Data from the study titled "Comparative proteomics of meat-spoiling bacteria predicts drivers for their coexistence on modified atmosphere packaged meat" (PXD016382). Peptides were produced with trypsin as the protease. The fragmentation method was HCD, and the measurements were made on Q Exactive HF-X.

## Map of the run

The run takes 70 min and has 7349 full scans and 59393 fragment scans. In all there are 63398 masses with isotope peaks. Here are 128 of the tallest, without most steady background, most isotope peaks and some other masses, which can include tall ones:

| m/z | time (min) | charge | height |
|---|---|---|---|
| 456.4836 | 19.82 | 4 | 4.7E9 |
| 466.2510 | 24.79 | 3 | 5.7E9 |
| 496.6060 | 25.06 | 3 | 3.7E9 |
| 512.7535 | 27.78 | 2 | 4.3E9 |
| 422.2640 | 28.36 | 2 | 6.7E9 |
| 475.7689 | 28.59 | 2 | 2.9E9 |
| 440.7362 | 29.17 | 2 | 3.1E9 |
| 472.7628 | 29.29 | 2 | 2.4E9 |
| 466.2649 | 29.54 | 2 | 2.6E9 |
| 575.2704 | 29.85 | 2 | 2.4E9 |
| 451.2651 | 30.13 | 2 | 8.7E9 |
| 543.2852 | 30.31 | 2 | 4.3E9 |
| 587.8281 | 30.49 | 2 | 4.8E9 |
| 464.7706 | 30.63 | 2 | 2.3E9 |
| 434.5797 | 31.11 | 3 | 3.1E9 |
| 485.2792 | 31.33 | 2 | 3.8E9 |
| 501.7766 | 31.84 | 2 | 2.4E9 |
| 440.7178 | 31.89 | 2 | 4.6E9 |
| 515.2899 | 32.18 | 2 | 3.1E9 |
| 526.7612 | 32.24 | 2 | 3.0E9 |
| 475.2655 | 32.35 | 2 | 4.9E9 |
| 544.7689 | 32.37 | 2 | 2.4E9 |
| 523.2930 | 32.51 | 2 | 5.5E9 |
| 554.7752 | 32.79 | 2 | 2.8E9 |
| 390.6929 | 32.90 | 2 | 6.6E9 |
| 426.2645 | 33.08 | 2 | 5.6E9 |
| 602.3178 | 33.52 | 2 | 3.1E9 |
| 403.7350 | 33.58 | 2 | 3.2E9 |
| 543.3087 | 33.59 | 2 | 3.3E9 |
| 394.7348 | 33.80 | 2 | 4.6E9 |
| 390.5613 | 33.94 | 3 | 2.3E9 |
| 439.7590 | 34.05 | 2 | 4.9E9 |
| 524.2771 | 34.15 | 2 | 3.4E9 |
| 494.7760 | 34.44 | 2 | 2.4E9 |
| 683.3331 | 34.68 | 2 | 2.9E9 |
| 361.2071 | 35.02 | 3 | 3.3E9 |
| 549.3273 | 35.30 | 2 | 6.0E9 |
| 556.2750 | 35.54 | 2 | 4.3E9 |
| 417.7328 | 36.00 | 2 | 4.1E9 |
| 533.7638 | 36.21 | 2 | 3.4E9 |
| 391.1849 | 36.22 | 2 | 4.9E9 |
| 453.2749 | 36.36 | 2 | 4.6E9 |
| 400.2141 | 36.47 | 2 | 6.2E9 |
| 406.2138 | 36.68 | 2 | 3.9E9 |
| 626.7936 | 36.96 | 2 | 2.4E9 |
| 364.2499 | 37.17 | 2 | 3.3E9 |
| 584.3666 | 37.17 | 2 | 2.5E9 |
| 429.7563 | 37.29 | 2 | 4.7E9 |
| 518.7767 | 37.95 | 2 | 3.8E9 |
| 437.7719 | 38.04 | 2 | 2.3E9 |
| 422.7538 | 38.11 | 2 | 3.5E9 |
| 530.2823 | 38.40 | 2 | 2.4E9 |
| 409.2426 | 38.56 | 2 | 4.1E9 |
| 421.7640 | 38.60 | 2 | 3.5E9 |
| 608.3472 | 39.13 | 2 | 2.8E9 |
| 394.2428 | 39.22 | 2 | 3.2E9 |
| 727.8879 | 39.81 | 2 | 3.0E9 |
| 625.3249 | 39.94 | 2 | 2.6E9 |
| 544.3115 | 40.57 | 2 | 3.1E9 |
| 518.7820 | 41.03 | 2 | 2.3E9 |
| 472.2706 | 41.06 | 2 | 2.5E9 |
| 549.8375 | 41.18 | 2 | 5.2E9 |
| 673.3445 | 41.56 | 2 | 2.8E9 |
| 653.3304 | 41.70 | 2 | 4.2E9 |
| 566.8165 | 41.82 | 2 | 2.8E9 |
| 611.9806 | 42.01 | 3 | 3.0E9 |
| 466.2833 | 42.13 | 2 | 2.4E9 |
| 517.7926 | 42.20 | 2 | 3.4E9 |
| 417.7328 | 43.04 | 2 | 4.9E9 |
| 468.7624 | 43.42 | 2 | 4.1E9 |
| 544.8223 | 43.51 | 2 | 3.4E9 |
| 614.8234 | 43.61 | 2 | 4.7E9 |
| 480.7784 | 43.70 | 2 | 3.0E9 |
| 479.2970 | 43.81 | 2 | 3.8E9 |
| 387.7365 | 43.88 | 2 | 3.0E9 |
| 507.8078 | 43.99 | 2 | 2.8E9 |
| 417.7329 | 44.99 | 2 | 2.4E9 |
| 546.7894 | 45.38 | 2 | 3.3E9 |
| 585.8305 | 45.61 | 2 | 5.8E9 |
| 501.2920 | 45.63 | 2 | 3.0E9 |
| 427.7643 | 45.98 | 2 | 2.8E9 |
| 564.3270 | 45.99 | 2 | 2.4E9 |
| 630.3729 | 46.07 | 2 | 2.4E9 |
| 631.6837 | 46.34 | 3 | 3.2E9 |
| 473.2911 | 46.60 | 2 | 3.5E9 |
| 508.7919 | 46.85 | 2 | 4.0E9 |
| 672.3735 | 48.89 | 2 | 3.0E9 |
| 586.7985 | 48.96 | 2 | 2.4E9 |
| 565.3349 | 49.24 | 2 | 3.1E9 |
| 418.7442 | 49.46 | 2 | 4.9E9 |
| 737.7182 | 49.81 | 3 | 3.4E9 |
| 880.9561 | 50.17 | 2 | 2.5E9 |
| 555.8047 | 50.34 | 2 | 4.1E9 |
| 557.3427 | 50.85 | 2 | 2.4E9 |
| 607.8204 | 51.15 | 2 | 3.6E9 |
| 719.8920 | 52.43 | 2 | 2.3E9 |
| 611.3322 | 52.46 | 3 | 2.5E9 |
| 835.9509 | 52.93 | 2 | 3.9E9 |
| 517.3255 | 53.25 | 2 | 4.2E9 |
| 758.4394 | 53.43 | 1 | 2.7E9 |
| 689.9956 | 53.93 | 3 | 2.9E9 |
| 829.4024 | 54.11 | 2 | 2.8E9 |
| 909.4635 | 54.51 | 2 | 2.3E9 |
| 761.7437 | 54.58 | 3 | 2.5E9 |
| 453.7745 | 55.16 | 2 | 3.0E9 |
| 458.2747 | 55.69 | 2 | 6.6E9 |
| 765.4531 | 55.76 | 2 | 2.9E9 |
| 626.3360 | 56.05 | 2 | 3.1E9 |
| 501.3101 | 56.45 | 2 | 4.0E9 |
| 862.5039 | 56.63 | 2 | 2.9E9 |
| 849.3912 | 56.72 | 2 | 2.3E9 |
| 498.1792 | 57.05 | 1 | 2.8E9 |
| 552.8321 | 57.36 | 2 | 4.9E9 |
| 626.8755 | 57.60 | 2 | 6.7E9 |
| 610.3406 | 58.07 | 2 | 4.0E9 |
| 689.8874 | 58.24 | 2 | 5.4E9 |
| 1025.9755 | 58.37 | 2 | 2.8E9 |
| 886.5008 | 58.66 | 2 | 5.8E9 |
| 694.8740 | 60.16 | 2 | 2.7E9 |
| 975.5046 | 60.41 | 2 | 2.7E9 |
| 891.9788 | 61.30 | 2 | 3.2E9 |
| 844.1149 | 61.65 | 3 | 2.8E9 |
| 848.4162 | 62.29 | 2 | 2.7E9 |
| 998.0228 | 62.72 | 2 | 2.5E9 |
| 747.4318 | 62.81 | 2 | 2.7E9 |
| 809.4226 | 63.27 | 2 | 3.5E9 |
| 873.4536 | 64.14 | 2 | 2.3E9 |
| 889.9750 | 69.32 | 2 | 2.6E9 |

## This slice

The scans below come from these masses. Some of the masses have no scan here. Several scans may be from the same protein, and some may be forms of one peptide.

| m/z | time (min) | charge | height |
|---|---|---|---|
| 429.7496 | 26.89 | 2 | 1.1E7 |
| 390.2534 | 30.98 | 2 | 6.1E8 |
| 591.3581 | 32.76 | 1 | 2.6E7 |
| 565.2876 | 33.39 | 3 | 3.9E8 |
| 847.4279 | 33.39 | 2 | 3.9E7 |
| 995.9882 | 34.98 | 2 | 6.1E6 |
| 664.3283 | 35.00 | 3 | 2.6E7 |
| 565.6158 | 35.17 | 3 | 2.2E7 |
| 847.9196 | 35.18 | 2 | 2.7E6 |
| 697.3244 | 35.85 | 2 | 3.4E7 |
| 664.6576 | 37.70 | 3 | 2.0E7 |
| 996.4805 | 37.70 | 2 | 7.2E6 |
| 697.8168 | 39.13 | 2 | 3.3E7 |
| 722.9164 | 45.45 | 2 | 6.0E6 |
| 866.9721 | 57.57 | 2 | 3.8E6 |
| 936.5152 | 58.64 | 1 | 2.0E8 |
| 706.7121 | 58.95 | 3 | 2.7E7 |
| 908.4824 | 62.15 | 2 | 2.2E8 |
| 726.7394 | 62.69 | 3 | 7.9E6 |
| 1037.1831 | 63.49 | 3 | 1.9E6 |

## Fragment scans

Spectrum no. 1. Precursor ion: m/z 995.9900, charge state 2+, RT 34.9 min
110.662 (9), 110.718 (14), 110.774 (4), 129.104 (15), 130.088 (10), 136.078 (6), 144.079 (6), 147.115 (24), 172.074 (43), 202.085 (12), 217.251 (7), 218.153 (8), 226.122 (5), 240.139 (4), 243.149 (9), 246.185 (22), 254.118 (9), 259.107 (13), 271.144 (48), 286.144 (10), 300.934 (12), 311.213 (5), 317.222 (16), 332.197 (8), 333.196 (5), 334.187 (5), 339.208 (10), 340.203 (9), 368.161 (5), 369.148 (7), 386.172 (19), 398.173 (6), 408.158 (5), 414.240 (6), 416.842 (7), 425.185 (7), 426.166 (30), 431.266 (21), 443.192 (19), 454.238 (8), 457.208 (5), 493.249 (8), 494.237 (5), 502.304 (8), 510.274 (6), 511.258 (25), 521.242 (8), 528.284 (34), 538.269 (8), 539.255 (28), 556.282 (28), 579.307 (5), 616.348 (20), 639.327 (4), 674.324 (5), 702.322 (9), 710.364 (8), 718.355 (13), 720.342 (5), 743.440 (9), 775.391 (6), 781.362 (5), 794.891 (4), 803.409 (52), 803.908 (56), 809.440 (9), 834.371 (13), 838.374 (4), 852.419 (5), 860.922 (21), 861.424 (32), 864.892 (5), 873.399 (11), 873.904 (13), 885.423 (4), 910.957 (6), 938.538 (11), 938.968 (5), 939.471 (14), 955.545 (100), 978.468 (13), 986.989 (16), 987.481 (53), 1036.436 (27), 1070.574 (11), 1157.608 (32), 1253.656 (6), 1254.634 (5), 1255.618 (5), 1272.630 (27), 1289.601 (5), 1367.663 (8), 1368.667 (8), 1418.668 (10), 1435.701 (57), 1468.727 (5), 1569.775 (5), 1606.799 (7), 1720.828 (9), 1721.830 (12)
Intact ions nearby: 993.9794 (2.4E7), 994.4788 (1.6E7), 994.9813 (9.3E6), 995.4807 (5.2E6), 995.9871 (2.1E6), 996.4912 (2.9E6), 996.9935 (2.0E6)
Peptide: NGVDGIYDSDPNKNANAVK
Chance of being right: 99%
Marked peaks:
ion	m/z
y1-H2O	129.104
y1-NH3	130.088
Imm-Y	136.078
a2	144.079
y1	147.115
b2	172.074
a3	243.149
y2	246.185
b3-NH3	254.118
b3	271.144
int DGI	286.144
y3	317.222
int PNK	340.203
b4-H2O	368.161
b4-NH3	369.148
b4	386.172
y4-NH3	414.240
b5-H2O	425.185
b5-NH3	426.166
y4	431.266
b5	443.192
y5	502.304
a6	528.284
b6-H2O	538.269
b6-NH3	539.255
b6	556.282
y11 2+	579.307
y6	616.348
int PNKNAN	639.327
b7-NH3	702.322
y13 2+	718.355
y15-NH3 2+	794.891
y15 2+	803.409
y15 2+ isotope	803.908
b8	834.371
y16 2+	860.922
y16 2+ isotope	861.424
b17-NH3 2+	864.892
b17 2+	873.399
b17 2+ isotope	873.904
y18 2+	938.968
y9	955.545
prec-H2O 2+	986.989
prec-NH3 2+	987.481
b10	1036.436
y10	1070.574
y11	1157.608
y12-H2O	1254.634
y12-NH3	1255.618
y12	1272.630
y13-NH3	1418.668
y13	1435.701
y16	1720.828
y16 isotope	1721.830

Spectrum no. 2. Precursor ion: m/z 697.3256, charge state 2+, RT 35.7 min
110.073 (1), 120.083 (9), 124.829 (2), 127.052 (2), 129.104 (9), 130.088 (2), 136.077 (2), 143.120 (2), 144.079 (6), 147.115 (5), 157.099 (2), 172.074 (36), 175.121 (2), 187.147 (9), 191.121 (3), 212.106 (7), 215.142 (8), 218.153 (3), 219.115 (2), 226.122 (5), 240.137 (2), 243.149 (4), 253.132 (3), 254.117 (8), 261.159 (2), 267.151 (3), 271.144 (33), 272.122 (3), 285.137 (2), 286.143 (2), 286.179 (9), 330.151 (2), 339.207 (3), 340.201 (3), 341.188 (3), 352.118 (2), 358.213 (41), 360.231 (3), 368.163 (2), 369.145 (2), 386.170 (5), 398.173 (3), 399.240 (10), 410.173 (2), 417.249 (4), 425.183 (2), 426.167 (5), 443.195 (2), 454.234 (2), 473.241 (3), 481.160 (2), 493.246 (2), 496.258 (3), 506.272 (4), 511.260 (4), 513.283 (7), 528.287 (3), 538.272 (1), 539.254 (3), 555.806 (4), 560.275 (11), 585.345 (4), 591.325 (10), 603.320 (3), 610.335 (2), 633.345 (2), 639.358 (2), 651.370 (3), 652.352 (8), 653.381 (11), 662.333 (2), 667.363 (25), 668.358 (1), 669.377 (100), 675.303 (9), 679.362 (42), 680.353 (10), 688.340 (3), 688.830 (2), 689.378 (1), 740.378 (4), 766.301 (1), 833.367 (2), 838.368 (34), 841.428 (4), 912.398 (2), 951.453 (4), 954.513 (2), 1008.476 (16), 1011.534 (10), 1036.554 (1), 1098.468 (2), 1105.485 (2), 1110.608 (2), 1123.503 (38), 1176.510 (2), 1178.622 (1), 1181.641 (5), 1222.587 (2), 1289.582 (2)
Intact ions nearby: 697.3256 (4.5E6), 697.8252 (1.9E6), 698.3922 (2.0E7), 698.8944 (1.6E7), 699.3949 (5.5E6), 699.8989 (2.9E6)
Relative to scan 1, the neutral mass is about 597.33 Da lighter. The peaks in common include scan 1's b2, b3, b4, b5 and y1. Moved by the same mass: that scan's y9 to 358.213 (y3 here), y10 to 473.241 (y4 here), y11 to 560.275 (y5 here), y12 to 675.303 (y6 here), y13 to 838.368 (y7 here).
Peptide: NGVDGIYDSDPNK
Chance of being right: 99%
Marked peaks:
ion	m/z
y1-H2O	129.104
y1-NH3	130.088
Imm-Y	136.077
a2	144.079
y1	147.115
int GV	157.099
b2	172.074
int PN	212.106
a3	243.149
b3-H2O	253.132
b3-NH3	254.117
y2	261.159
b3	271.144
int DGI	286.143
y3-H2O	340.201
y3-NH3	341.188
y3	358.213
b4-H2O	368.163
b4-NH3	369.145
b4	386.170
b5-H2O	425.183
b5-NH3	426.167
b5	443.195
y4	473.241
int YDSD	481.160
b6-H2O	538.272
b6-NH3	539.254
y5	560.275
y6	675.303
y7	838.368
y8	951.453
y9	1008.476
y10-H2O	1105.485
y10	1123.503

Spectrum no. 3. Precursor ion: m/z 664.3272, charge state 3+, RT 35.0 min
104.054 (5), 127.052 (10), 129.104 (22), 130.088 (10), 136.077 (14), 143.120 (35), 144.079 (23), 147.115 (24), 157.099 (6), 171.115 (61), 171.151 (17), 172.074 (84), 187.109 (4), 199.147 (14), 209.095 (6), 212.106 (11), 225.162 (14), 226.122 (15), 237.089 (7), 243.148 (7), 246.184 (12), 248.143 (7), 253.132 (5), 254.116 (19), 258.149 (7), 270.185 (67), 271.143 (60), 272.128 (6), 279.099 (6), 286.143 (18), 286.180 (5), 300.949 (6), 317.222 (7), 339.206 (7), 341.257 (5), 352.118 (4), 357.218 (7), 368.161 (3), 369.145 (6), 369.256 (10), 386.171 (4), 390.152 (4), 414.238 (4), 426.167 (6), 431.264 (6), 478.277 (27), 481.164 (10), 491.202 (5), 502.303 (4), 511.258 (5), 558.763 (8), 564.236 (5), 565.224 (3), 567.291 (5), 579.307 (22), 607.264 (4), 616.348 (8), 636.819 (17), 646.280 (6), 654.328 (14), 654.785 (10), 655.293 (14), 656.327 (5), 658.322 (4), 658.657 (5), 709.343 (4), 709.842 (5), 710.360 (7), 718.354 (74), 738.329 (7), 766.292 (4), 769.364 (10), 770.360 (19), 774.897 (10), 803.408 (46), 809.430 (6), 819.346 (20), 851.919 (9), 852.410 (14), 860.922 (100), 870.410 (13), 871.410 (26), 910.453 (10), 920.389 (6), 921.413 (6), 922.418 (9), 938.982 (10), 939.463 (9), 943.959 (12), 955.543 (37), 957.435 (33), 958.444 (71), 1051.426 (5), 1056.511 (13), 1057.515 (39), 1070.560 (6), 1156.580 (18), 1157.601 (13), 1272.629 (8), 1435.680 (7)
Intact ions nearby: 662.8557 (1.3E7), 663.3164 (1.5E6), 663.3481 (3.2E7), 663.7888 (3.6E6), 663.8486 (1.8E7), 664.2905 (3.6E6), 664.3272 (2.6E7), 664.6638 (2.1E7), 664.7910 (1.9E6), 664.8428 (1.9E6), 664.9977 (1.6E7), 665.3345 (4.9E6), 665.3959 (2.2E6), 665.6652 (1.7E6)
Same neutral mass as scan 1, in a different charge state and at about the same time. The peaks in common include scan 1's y10, y11, y11 2+, y12, y13, y13 2+, y15 2+ and y16 2+.
Peptide: NGVDGIYDSDPNKNANAVK
Chance of being right: 99%
Marked peaks:
ion	m/z
y1-H2O	129.104
y1-NH3	130.088
Imm-Y	136.077
a2	144.079
y1	147.115
int GV	157.099
b2	172.074
int PN	212.106
a3	243.148
y2	246.184
b3-H2O	253.132
b3-NH3	254.116
b3	271.143
int GVD	272.128
int YD	279.099
int DGI	286.143
y3	317.222
b4-H2O	368.161
b4-NH3	369.145
b4	386.171
y4-NH3	414.238
b5-NH3	426.167
y4	431.264
y9 2+	478.277
int YDSD	481.164
y5	502.303
y11 2+	579.307
y6	616.348
y12 2+	636.819
prec-H2O 3+	658.322
prec-NH3 3+	658.657
y13-H2O 2+	709.343
y13-NH3 2+	709.842
y13 2+	718.354
y14 2+	774.897
y15 2+	803.408
y16-H2O 2+	851.919
y16-NH3 2+	852.410
y16 2+	860.922
y17 2+	910.453
b9	921.413
y9	955.543
y10	1070.560
y11	1157.601
y12	1272.629
y13	1435.680
Probable second peptide in the scan: AVVVSTNSGYTAR (2+), giving b2 171.115, b3 270.185, b4 369.256, y5 567.291, y6 654.328

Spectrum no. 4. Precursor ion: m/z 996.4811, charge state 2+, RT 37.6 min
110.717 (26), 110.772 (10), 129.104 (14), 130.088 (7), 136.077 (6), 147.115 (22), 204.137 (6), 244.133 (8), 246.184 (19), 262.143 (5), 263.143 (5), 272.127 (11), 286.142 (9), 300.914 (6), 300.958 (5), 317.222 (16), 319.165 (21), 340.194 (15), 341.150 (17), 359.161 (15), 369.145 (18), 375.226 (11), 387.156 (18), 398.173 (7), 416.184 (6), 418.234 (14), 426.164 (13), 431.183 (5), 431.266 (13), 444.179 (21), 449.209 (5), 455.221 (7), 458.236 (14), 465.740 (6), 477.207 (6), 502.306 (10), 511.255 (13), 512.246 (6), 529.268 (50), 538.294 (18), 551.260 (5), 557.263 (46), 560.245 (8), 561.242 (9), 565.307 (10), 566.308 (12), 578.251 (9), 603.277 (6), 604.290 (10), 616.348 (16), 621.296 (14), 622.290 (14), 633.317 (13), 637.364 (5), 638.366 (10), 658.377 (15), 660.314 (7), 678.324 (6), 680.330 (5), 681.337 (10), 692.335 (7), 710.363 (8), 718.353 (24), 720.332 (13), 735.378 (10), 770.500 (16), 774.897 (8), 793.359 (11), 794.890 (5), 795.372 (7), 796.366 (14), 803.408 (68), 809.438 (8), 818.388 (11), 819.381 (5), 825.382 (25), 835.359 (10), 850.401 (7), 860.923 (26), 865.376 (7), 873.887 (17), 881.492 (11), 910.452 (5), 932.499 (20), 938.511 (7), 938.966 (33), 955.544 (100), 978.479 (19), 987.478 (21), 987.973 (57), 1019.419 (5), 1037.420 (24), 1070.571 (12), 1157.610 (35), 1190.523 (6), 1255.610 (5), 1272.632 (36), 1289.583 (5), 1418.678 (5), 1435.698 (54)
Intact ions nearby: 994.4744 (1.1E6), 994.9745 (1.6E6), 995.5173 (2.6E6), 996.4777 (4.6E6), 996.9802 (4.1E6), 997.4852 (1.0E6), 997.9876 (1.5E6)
Against scan 1, this peptide measures about 0.98 Da heavier. Recurring here: that scan's y10, y11, y12, y13, y13 2+, y15 2+, y16 2+ and y18 2+. Shifted by that mass: that scan's b3 to 272.127, b4 to 387.156, b5 to 444.179, b6 to 557.263, b8 to 835.359.
Peptide: N(+0.98)GVDGIYDSDPNKNANAVK
Chance of being right: 99%
Marked peaks:
ion	m/z
y1-H2O	129.104
y1-NH3	130.088
Imm-Y	136.077
y1	147.115
a3	244.133
y2	246.184
b3	272.127
int DGI	286.142
y3	317.222
a4	359.161
b4-H2O	369.145
b4	387.156
a5	416.184
b5-H2O	426.164
y4	431.266
b5	444.179
int DGIY	449.209
y5	502.306
a6	529.268
b6	557.263
y6	616.348
a7	692.335
y13 2+	718.353
b7	720.332
y14 2+	774.897
y15-NH3 2+	794.890
y15 2+	803.408
b8	835.359
y16 2+	860.923
b17-NH3 2+	865.376
b17 2+	873.887
y17 2+	910.452
y9-NH3	938.511
y18 2+	938.966
y9	955.544
prec-H2O 2+	987.478
prec-NH3 2+	987.973
b10	1037.420
y10	1070.571
y11	1157.610
y12-NH3	1255.610
y12	1272.632
y13-NH3	1418.678
y13	1435.698

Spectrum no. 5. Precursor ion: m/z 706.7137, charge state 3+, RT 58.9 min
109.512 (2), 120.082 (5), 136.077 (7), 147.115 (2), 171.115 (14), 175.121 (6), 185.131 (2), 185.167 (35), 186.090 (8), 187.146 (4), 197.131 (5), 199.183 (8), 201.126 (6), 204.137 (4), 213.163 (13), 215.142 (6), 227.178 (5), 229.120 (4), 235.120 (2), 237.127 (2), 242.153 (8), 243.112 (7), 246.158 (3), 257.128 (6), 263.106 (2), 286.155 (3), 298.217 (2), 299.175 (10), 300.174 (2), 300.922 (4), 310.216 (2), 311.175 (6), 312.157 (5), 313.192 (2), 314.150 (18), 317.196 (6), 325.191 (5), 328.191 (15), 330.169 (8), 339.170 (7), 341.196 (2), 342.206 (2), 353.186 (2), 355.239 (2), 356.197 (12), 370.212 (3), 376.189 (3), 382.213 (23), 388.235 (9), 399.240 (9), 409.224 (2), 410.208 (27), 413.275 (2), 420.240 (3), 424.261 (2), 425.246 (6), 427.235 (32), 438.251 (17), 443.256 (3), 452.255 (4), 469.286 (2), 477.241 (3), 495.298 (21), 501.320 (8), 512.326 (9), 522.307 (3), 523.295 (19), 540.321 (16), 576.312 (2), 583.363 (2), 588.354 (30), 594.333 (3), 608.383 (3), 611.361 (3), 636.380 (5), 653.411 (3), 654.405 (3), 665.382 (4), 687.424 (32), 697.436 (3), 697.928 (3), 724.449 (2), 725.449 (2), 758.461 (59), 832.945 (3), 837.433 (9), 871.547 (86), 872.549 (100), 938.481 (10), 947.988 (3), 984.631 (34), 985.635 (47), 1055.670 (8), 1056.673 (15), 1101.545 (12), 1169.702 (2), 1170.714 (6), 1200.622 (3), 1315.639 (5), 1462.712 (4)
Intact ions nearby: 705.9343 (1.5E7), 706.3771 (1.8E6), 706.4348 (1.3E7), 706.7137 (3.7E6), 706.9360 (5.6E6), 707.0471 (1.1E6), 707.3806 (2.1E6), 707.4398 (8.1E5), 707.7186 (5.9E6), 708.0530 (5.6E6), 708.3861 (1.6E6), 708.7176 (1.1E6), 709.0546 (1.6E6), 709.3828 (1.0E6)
Peptide: LVDITLFDVYTGDNLPHGK as its M+1 isotope
Chance of being right: 99%
Marked peaks:
ion	m/z
Imm-F	120.082
Imm-Y	136.077
y1	147.115
a2	185.167
y2	204.137
b2	213.163
b3	328.191
y3	341.196
y4-H2O	420.240
y4	438.251
y6	665.382
y8	837.433
y9	938.481
y10	1101.545
y11	1200.622
y12	1315.639
y13	1462.712

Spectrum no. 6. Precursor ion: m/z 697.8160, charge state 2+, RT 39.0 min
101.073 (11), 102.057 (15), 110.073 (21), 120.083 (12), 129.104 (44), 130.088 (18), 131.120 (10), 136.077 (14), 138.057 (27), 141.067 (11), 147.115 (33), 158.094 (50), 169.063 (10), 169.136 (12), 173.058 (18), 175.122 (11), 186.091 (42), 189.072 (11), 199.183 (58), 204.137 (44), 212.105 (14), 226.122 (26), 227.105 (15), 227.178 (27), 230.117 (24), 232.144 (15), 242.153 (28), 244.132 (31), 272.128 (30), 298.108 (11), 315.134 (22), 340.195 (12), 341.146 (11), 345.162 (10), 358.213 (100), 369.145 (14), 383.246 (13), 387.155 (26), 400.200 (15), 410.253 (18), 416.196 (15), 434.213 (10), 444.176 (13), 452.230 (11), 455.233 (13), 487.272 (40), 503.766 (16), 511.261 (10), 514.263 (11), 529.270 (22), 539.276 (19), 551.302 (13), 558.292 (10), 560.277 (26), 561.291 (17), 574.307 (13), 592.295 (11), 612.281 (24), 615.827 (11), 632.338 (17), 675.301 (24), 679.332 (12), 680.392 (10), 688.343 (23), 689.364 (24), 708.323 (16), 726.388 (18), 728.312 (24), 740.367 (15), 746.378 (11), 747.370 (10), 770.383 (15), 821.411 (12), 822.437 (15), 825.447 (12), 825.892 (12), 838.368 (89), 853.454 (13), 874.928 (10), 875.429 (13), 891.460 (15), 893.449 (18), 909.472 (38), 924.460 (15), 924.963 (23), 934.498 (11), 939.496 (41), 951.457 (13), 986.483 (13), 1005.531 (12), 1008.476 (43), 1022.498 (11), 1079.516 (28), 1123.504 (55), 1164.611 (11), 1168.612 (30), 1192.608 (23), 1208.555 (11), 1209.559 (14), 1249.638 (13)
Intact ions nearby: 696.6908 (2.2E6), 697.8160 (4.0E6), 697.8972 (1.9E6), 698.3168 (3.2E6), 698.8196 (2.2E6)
Relative to scan 2, this peptide measures about 0.98 Da heavier. Shared peaks include scan 2's y1, y3, y5, y6, y7, y8, y9 and y10. Shifted by that mass: that scan's b2 to 173.058, b3 to 272.128, b4 to 387.155, b5 to 444.176.
Peptide: N(+0.98)GVDGIYDSDPNK
Chance of being right: 98%
Marked peaks:
ion	m/z
y1-H2O	129.104
y1-NH3	130.088
Imm-Y	136.077
y1	147.115
b2	173.058
a3	244.132
b3	272.128
y3	358.213
b4-H2O	369.145
b4	387.155
b5	444.176
y4-H2O	455.233
y5	560.277
y6	675.301
y7	838.368
y8	951.457
y9	1008.476
y10	1123.504

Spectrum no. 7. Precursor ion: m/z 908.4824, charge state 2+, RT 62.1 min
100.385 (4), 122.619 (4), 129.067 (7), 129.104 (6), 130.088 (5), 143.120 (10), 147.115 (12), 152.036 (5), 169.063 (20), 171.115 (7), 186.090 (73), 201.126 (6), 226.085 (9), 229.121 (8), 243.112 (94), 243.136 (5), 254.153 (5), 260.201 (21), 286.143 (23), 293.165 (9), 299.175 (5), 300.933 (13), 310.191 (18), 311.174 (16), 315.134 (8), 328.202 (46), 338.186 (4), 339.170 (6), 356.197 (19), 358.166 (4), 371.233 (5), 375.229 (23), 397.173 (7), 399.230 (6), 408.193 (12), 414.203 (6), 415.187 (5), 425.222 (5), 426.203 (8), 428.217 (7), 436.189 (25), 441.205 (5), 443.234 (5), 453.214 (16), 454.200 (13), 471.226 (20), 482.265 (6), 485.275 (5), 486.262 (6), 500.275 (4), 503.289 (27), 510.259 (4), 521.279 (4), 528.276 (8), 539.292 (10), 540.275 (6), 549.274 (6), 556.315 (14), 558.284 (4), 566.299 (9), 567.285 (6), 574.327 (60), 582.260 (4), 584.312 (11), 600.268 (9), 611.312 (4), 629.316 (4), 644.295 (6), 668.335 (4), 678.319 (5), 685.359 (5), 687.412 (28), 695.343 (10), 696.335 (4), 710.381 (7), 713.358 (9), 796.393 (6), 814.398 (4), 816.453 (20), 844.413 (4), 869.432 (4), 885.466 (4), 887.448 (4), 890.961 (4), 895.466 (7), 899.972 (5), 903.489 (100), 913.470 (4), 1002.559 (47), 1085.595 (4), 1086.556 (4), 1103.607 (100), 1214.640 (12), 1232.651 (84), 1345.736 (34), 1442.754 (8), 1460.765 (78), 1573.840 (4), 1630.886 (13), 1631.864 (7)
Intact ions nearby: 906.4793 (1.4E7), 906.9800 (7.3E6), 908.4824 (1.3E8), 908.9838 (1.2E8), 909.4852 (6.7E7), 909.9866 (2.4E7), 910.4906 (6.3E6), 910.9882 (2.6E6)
Peptide: GQGIDLETVSEIAQDLK
Chance of being right: 99%
Marked peaks:
ion	m/z
y1-H2O	129.104
y1-NH3	130.088
int GI-CO	143.120
y1	147.115
b2-NH3	169.063
int GI	171.115
b2	186.090
int TV	201.126
b3-NH3	226.085
int ID	229.121
b3	243.112
int LE	243.136
y2	260.201
int GID	286.143
int QGI	299.175
int AQD	315.134
a4	328.202
b4-H2O	338.186
b4-NH3	339.170
b4	356.197
int DLE	358.166
y3	375.229
int GIDL	399.230
int QGID	414.203
int IAQD	428.217
a5	443.234
b5-H2O	453.214
b5-NH3	454.200
b5	471.226
y4-H2O	485.275
y4-NH3	486.262
y4	503.289
y5-H2O	556.315
b6-H2O	566.299
b6-NH3	567.285
y5	574.327
b6	584.312
a7	685.359
y6	687.412
b7-H2O	695.343
b7-NH3	696.335
b7	713.358
b8-H2O	796.393
b8	814.398
y7	816.453
b9-H2O	895.466
prec-NH3 2+	899.972
y8	903.489
b9	913.470
y9	1002.559
y10-H2O	1085.595
y10	1103.607
y11-H2O	1214.640
y11	1232.651
y12	1345.736
y13-H2O	1442.754
y13	1460.765
y14	1573.840
y15	1630.886

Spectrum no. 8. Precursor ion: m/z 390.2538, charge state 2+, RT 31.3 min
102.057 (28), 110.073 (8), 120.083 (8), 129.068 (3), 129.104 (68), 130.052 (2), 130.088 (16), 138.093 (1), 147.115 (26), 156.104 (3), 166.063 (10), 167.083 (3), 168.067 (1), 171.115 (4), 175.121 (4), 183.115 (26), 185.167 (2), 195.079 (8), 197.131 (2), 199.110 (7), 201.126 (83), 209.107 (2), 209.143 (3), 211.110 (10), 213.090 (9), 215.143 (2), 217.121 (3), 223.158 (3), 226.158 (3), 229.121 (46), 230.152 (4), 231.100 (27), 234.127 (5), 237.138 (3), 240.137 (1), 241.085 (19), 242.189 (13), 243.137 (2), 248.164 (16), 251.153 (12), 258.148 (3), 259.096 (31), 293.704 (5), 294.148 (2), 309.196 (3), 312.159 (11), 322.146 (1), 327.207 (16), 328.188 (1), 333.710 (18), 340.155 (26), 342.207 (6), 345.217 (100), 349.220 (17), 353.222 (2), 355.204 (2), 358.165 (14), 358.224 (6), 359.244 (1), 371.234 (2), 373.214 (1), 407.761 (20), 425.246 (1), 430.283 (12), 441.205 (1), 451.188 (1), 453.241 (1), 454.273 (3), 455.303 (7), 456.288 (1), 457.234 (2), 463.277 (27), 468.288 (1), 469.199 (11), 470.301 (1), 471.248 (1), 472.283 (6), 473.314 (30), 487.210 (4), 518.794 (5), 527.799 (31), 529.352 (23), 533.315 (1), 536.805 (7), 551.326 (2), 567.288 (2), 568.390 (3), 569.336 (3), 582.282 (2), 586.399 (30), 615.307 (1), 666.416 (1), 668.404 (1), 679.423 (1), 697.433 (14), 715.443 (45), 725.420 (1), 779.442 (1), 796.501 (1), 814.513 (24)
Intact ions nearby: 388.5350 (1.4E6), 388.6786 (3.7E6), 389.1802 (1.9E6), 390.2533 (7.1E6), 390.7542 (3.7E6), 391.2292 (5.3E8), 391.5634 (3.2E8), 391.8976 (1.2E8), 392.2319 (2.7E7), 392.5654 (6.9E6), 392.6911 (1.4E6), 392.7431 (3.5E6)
Peptide: IHVAAIR
Chance of being right: 90%
Marked peaks:
ion	m/z
Imm-H	110.073
y1	175.121
a2	223.158
b2	251.153
y6 2+	333.710
y3	359.244
y4	430.283
y5	529.352
y6	666.416
Probable second peptide in the scan: VEEVELKPTK (3+), giving y1 147.115, b2 229.121, y2 248.164, y3 345.217, b3 358.165, b4 457.234, y4 473.314, y5 586.399, y6 715.443, y7 814.513

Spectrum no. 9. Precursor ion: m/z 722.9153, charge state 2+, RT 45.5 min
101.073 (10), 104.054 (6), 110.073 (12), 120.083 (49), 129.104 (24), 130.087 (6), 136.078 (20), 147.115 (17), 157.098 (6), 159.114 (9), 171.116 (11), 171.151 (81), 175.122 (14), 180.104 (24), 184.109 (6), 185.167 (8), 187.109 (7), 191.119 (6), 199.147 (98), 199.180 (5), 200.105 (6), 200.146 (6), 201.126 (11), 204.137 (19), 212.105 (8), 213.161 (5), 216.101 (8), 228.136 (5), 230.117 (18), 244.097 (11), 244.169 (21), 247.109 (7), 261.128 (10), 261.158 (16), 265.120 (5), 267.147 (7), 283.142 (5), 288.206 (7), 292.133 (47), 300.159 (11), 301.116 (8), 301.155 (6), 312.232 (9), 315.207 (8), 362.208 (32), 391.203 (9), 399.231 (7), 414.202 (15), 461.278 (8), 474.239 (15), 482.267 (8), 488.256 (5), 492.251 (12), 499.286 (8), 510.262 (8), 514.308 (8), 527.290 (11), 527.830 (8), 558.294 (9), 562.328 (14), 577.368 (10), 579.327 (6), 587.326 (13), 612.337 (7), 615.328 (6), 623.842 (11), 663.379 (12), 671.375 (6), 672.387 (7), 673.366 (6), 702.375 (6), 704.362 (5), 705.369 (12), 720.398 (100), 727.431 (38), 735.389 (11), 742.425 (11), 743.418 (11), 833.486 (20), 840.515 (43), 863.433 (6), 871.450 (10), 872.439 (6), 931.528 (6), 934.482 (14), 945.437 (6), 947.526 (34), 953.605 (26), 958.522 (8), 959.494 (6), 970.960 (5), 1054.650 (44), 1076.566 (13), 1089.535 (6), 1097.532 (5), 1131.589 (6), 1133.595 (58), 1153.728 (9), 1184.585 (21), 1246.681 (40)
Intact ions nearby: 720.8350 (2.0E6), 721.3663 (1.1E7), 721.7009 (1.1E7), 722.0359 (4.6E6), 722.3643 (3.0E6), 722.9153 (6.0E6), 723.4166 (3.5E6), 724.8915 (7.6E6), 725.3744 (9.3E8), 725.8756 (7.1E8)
Peptide: VVLGENIGTTVTGGK
Chance of being right: 99%
Marked peaks:
ion	m/z
y1-H2O	129.104
y1-NH3	130.087
y1	147.115
int LG	171.116
a2	171.151
int VL-CO	185.167
y2-NH3	187.109
b2	199.147
int TV	201.126
y2	204.137
int VL	213.161
int TGG	216.101
int NI	228.136
int EN	244.097
y3	261.158
int LGE	300.159
int GEN	301.116
b3	312.232
y4	362.208
int VLGE	399.231
int LGEN	414.202
y5	461.278
y12-H2O 2+	558.294
y6	562.328
b6	612.337
y13-NH3 2+	615.328
y13 2+	623.842
y7	663.379
y8	720.398
y9	833.486
y10	947.526
y11	1076.566
y12	1133.595
y13	1246.681
Probable second peptide in the scan: SGFVTIIGRPNVGK (2+), giving b3 292.133, b4 391.203, b5 492.251, y5 514.308, y7 727.431, y8 840.515, y9 953.605, y10 1054.650

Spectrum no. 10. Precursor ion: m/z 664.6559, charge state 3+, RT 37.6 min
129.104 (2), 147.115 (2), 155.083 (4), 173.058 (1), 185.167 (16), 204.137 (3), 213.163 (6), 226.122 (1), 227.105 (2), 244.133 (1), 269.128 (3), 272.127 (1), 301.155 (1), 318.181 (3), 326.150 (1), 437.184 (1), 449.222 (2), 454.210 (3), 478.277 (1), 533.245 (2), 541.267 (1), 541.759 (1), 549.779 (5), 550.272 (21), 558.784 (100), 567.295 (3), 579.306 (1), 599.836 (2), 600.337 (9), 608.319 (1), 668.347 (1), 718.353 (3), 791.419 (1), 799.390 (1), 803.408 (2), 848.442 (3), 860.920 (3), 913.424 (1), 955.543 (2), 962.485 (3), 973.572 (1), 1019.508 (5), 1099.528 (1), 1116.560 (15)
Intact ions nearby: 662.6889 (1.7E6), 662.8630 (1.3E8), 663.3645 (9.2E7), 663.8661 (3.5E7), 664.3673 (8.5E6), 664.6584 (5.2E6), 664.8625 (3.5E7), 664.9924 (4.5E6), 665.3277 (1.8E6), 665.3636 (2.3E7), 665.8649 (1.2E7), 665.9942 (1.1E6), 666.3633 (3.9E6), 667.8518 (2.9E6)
Same neutral mass as scan 4, in a different charge state and at about the same time. Shared peaks include scan 4's b3, y1, y9, y13 2+, y15 2+ and y16 2+.
Peptide: N(+0.98)GVDGIYDSDPNKNANAVK
Chance of being right: 85%
Marked peaks:
ion	m/z
y1-H2O	129.104
y1	147.115
b2	173.058
a3	244.133
b3	272.127
y9 2+	478.277
y11 2+	579.306
y13 2+	718.353
y15 2+	803.408
y16 2+	860.920
y9	955.543

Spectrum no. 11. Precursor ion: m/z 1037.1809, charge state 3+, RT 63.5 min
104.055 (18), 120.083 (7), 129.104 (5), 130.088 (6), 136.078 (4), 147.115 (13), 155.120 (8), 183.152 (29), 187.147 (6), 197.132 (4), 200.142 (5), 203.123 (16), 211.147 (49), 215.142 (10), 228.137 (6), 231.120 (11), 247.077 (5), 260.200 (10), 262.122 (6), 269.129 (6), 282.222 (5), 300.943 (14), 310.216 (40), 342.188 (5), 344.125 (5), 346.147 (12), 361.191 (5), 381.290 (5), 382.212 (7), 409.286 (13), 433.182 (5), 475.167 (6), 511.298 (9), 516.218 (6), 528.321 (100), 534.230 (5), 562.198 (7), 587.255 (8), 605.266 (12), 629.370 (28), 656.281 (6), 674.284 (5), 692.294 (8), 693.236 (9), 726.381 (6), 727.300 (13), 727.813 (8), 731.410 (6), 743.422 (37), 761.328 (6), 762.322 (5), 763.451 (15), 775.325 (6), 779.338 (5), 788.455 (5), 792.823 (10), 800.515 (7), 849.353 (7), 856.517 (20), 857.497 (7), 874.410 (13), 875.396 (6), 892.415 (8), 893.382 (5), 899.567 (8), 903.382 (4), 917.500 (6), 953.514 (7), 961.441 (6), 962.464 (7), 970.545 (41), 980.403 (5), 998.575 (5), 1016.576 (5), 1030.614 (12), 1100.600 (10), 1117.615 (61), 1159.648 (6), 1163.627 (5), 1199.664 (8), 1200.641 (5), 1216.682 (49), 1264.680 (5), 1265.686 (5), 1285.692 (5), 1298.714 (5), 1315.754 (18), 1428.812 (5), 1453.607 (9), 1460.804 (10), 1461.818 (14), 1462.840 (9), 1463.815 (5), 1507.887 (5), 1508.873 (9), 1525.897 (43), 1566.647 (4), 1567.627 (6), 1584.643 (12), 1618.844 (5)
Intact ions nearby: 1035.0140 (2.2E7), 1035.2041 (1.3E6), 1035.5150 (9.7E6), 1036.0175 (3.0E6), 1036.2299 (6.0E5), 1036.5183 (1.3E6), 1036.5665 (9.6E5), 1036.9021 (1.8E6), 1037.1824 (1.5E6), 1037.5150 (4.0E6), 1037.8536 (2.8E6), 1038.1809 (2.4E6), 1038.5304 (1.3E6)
Peptide: VMDSTASSLSMDNNMPLVVFNLNTPGNLK
Chance of being right: 99%
Marked peaks:
ion	m/z
Imm-M	104.055
Imm-F	120.083
y1-H2O	129.104
y1-NH3	130.088
y1	147.115
int PL-CO	183.152
int NL-CO	200.142
a2	203.123
int PL	211.147
int NL	228.137
b2	231.120
int MD	247.077
y2	260.200
int FN	262.122
int PGN	269.129
int PLV	310.216
int MPL	342.188
int DNN	344.125
b3	346.147
int VFN	361.191
int PGNL	382.212
int PLVV	409.286
b4	433.182
int MDNN	475.167
y5-NH3	511.298
b5-H2O	516.218
y5	528.321
b5	534.230
b6-H2O	587.255
b6	605.266
y6	629.370
b7-H2O	674.284
b7	692.294
y7-NH3	726.381
y7	743.422
b8-H2O	761.328
y14 2+	763.451
b8	779.338
b9-H2O	874.410
b9	892.415
y9-NH3	953.514
b10-H2O	961.441
y9	970.545
y10-NH3	1100.600
y10	1117.615
y11-NH3	1199.664
y11	1216.682
y12-NH3	1298.714
y12	1315.754
b14	1453.607
y14-H2O	1507.887
y14-NH3	1508.873
y14	1525.897
b15-H2O	1566.647
b15-NH3	1567.627
b15	1584.643

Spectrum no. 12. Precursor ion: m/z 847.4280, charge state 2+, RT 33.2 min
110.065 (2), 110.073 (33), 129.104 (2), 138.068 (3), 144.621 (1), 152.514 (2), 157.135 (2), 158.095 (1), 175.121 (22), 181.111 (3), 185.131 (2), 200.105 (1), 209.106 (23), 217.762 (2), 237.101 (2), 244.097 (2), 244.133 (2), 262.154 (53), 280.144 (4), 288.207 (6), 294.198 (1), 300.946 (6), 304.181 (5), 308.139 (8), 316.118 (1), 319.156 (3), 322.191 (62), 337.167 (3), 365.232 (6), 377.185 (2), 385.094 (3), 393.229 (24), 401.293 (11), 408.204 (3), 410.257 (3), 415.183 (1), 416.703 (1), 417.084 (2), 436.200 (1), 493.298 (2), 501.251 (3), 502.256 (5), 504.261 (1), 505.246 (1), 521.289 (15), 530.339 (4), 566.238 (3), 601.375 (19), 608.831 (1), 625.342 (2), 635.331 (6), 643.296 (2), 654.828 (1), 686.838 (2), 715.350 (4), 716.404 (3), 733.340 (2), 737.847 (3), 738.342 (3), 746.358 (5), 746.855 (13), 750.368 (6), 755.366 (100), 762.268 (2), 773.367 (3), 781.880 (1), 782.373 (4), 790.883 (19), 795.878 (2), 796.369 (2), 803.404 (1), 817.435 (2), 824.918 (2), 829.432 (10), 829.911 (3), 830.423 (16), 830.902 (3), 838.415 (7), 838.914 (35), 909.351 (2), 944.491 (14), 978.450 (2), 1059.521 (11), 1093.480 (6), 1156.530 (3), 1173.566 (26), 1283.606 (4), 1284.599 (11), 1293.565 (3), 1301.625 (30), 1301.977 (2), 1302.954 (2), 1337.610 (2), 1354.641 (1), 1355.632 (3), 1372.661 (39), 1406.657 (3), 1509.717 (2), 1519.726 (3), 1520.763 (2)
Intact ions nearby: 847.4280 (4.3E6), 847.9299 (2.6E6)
Peptide: IAHAQNDNNDAELLR
Chance of being right: 99%
Marked peaks:
ion	m/z
Imm-H	110.073
a2	157.135
y1-NH3	158.095
y1	175.121
int AH-CO	181.111
b2	185.131
int AQ	200.105
int AH	209.106
int AHA	280.144
y2	288.207
a3	294.198
b3-H2O	304.181
int DAE	316.118
b3	322.191
int HAQ	337.167
a4	365.232
b4	393.229
y3	401.293
int AHAQ	408.204
a5	493.298
b5-NH3	504.261
b5	521.289
y4	530.339
y5	601.375
b6	635.331
y12 2+	686.838
y6	716.404
b7-NH3	733.340
y13-H2O 2+	746.358
y13-NH3 2+	746.855
b7	750.368
y13 2+	755.366
y14-H2O 2+	781.880
y14-NH3 2+	782.373
y14 2+	790.883
prec-H2O 2+	838.415
prec-NH3 2+	838.914
y8	944.491
b9	978.450
y9	1059.521
b10	1093.480
y10-NH3	1156.530
y10	1173.566
y11-H2O	1283.606
y11-NH3	1284.599
b12	1293.565
y11	1301.625
y12-H2O	1354.641
y12-NH3	1355.632
y12	1372.661
b13	1406.657
y13	1509.717
b14	1519.726

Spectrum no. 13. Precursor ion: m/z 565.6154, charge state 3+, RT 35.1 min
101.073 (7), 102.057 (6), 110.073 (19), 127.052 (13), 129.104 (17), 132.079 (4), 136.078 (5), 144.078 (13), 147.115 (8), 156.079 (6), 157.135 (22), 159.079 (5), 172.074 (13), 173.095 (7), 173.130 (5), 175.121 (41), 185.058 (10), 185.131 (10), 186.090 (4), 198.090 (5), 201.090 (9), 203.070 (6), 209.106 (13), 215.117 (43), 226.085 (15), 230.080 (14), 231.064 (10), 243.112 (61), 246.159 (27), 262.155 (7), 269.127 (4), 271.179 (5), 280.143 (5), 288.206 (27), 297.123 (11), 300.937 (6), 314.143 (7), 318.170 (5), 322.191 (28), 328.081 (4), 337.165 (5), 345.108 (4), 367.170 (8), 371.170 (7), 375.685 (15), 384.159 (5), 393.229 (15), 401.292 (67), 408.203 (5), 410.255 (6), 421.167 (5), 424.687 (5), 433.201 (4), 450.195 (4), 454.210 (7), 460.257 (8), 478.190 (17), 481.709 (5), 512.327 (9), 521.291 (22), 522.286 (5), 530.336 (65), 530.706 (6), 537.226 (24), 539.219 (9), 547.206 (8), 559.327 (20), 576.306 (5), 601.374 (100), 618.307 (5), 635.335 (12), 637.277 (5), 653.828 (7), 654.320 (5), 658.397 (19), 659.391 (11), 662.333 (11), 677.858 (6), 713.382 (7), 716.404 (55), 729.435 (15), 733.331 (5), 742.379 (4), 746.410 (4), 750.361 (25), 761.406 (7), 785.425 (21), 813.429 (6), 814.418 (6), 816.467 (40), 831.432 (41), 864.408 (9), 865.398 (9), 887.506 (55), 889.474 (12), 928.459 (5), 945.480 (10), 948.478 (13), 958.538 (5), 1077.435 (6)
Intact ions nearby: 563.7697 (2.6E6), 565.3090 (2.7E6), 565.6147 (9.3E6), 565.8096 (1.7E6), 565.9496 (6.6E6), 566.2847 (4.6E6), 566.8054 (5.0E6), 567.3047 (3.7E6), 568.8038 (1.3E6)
Against scan 12, this peptide measures about 0.98 Da heavier. Recurring here: scan 12's b6, b7, y1, y2, y3, y4, y5 and y6. Moved by the same mass: scan 12's y8 to 945.480.
Peptide: IAHAQNDNN(+0.98)DAELLR
Chance of being right: 95%
Marked peaks:
ion	m/z
Imm-Q	101.073
Imm-E	102.057
Imm-H	110.073
a2	157.135
int AE-CO	173.095
y1	175.121
b2	185.131
int AE	201.090
int N(+0.98)D-CO	203.070
int AH	209.106
int QN-CO	215.117
int ND	230.080
int N(+0.98)D	231.064
int QN	243.112
y2-NH3	271.179
int AHA	280.143
y2	288.206
b6 2+	318.170
b3	322.191
int HAQ	337.165
int DNN(+0.98)	345.108
b7-NH3 2+	367.170
b7 2+	375.685
b4	393.229
y3	401.292
int AHAQ	408.203
b9-NH3 2+	481.709
y4-H2O	512.327
b5	521.291
y4	530.336
b10-NH3 2+	539.219
y5	601.374
b6-NH3	618.307
b6	635.335
y6	716.404
b7-NH3	733.331
b7	750.361
y7	831.432
b8	864.408
y8	945.480
b10-NH3	1077.435

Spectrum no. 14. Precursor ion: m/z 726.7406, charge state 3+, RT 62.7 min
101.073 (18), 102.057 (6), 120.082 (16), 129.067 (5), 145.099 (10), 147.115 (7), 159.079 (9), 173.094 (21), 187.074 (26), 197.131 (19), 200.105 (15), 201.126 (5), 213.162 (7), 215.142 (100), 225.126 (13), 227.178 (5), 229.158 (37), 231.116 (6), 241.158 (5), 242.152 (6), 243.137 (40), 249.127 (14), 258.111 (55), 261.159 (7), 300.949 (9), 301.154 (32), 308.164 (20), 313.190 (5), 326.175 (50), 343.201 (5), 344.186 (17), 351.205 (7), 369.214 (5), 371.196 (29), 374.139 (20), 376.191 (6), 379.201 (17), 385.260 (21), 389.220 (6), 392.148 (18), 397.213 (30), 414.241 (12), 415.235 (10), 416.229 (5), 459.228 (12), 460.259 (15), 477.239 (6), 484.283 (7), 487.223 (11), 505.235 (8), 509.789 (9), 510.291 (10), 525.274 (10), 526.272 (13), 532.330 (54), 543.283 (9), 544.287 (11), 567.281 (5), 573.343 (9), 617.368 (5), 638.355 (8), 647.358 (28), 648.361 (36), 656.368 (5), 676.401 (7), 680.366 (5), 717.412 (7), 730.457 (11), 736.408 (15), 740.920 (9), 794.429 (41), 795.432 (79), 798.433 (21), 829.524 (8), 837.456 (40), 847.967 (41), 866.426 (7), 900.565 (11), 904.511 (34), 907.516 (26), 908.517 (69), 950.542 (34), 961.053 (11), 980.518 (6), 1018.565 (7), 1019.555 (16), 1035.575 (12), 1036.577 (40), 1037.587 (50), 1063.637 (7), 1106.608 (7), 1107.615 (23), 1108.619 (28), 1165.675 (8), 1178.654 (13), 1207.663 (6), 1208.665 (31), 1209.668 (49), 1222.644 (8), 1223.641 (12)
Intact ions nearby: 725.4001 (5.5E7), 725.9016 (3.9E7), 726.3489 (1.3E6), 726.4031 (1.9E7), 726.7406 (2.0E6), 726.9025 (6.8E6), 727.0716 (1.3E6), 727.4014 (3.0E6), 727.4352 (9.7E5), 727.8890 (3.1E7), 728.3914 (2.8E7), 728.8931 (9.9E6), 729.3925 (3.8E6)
Peptide: DAALLVDESVQHAVIETVIR
Chance of being right: 99%
Marked peaks:
ion	m/z
Imm-Q	101.073
Imm-E	102.057
a2	159.079
b2	187.074
b3	258.111
a4	343.201
b4	371.196
b5	484.283
y5	617.368
y12 2+	676.401
b7-H2O	680.366
y6	730.457
y13 2+	740.920
y14 2+	798.433
y7	829.524
y15 2+	847.967
y8	900.565
y16 2+	904.511
y17 2+	961.053
y10	1165.675

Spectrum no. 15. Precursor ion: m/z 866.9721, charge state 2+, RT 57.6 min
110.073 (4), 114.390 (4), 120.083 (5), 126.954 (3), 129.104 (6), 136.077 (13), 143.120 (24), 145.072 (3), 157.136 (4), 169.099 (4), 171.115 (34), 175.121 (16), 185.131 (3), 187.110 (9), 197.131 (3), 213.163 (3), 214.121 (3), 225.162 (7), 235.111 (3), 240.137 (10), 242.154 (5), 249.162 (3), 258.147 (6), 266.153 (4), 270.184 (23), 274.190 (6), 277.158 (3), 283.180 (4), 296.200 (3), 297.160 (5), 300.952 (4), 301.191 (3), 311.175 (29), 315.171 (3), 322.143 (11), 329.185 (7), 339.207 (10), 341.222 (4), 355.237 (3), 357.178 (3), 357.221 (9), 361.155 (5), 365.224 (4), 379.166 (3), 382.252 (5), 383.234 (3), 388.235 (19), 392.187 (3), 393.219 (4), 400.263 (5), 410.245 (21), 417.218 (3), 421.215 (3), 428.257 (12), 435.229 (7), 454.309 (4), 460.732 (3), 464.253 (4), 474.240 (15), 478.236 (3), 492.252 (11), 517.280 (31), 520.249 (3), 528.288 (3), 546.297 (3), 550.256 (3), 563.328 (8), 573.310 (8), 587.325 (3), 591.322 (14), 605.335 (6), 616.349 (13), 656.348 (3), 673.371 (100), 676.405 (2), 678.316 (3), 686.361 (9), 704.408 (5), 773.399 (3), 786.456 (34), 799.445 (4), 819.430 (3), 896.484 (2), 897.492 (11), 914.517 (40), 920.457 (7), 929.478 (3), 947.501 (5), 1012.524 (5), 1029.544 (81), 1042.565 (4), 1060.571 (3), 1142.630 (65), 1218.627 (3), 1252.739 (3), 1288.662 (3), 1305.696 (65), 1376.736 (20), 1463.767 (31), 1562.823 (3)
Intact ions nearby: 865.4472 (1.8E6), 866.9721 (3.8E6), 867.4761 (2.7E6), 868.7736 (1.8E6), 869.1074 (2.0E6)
Peptide: GIVSAYLDQIGVENVR
Chance of being right: 90%
Marked peaks:
ion	m/z
Imm-Y	136.077
a2	143.120
int VS-H2O	169.099
b2	171.115
y1	175.121
int VS	187.110
int IV	213.163
int NV	214.121
int AY	235.111
int VSA-H2O	240.137
int QI	242.154
int YL-CO	249.162
int VSA	258.147
b3	270.184
y2	274.190
int YL	277.158
int SAY	322.143
b4-H2O	339.207
b4	357.221
y3	388.235
int YLD	392.187
a5	400.263
b5-H2O	410.245
int VSAY	421.215
b5	428.257
int SAYL	435.229
y4	517.280
int YLDQ	520.249
a6	563.328
b6-H2O	573.310
b6	591.322
y5	616.349
y6-NH3	656.348
y6	673.371
b7	704.408
y7	786.456
b8	819.430
y8-NH3	897.492
y8	914.517
b9-H2O	929.478
b9	947.501
y9-NH3	1012.524
y9	1029.544
b10-H2O	1042.565
b10	1060.571
y10	1142.630
y11-NH3	1288.662
y11	1305.696
y12	1376.736
y13	1463.767
y14	1562.823

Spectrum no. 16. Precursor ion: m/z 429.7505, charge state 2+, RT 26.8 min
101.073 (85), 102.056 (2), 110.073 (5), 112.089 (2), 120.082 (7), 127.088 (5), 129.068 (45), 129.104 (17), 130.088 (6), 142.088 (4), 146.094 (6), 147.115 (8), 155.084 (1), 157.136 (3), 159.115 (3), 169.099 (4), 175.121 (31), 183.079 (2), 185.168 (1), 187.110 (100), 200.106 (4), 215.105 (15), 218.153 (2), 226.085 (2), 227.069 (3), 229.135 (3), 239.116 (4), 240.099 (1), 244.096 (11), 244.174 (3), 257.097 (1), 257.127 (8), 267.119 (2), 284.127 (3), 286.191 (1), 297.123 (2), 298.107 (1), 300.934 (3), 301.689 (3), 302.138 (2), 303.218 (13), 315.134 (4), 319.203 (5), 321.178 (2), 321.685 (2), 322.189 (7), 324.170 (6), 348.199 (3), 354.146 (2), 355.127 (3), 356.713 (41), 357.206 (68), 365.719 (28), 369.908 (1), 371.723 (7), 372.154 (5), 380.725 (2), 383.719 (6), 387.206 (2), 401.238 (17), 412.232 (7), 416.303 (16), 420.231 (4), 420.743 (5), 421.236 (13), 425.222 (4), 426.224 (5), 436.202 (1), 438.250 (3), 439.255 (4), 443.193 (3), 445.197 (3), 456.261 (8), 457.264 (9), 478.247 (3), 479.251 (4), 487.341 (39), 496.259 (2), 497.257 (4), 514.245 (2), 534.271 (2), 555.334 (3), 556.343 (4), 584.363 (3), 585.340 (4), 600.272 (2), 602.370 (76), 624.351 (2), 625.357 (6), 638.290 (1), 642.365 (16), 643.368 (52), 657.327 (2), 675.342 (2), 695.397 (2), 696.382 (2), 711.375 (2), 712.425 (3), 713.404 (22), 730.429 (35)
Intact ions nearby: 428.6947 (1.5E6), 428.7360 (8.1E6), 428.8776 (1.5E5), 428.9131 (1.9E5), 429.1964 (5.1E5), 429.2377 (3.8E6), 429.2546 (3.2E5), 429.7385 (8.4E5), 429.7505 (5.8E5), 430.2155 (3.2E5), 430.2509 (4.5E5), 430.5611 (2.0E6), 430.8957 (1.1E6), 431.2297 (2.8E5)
Peptide: QQDALRK
Chance of being right: 50%
Not ruled out: QQDARLK (prob. 20%)
Marked peaks (best match):
ion	m/z
a1	101.073
Imm-R-NH3	112.089
y1-H2O	129.104
y1-NH3	130.088
y1	147.115
a2	229.135
b2-H2O	239.116
b2-NH3	240.099
int QD	244.096
y4 2+	244.174
b2	257.127
y2-NH3	286.191
y5 2+	301.689
y2	303.218
int QDA	315.134
b3-H2O	354.146
b3-NH3	355.127
y6-H2O 2+	356.713
y6-NH3 2+	357.206
y6 2+	365.719
b3	372.154
y3	416.303
prec-H2O 2+	420.743
prec-NH3 2+	421.236
b4	443.193
int DALR	456.261
y4	487.341
y5-H2O	584.363
y5-NH3	585.340
y5	602.370
y6-H2O	712.425
y6-NH3	713.404
y6	730.429

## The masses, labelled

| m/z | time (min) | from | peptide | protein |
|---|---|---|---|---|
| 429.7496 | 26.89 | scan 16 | QQDALRK (uncertain) | - |
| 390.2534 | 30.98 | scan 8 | IHVAAIR | atpC |
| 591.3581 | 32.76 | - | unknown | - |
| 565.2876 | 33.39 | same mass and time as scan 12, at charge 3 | IAHAQNDNNDAELLR | atpC |
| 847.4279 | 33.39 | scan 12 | IAHAQNDNNDAELLR | atpC |
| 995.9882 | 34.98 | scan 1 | NGVDGIYDSDPNKNANAVK | pyrH |
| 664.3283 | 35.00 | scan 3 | NGVDGIYDSDPNKNANAVK | pyrH |
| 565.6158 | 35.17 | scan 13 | IAHAQNDNN(+0.98)DAELLR | atpC |
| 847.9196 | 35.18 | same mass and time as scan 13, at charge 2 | IAHAQNDNN(+0.98)DAELLR | atpC |
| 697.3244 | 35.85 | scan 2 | NGVDGIYDSDPNK | pyrH |
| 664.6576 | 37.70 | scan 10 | N(+0.98)GVDGIYDSDPNKNANAVK | pyrH |
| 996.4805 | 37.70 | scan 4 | N(+0.98)GVDGIYDSDPNKNANAVK | pyrH |
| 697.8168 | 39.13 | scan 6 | N(+0.98)GVDGIYDSDPNK | pyrH |
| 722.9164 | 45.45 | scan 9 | VVLGENIGTTVTGGK | pyrH |
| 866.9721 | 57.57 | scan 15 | GIVSAYLDQIGVENVR | pheT |
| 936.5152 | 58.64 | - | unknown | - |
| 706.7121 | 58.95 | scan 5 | LVDITLFDVYTGDNLPHGK as its M+1 isotope | pheT |
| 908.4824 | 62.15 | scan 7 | GQGIDLETVSEIAQDLK | pyrH |
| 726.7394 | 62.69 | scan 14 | DAALLVDESVQHAVIETVIR | pheT |
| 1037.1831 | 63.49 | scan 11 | VMDSTASSLSMDNNMPLVVFNLNTPGNLK | pyrH |

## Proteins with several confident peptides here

- Scans 1, 2, 3, 4, 6, 7, 9, 10 and 11: 5 peptides of Uridylate kinase (pyrH, A0A9Q3XWA0). These scans cover residues 23-39, 163-181, 197-225 and 227-241 of its 241 residues.
- Scans 5, 14 and 15: 3 peptides of Phenylalanine--tRNA ligase beta subunit (pheT, A0A9Q3SVY7). These scans cover residues 643-658, 734-753 and 760-778 of its 819 residues.
- Scans 8, 12 and 13: 2 peptides of ATP synthase epsilon chain (atpC, A0ABM9V4D5). These scans cover residues 114-128 and 140-146 of its 149 residues.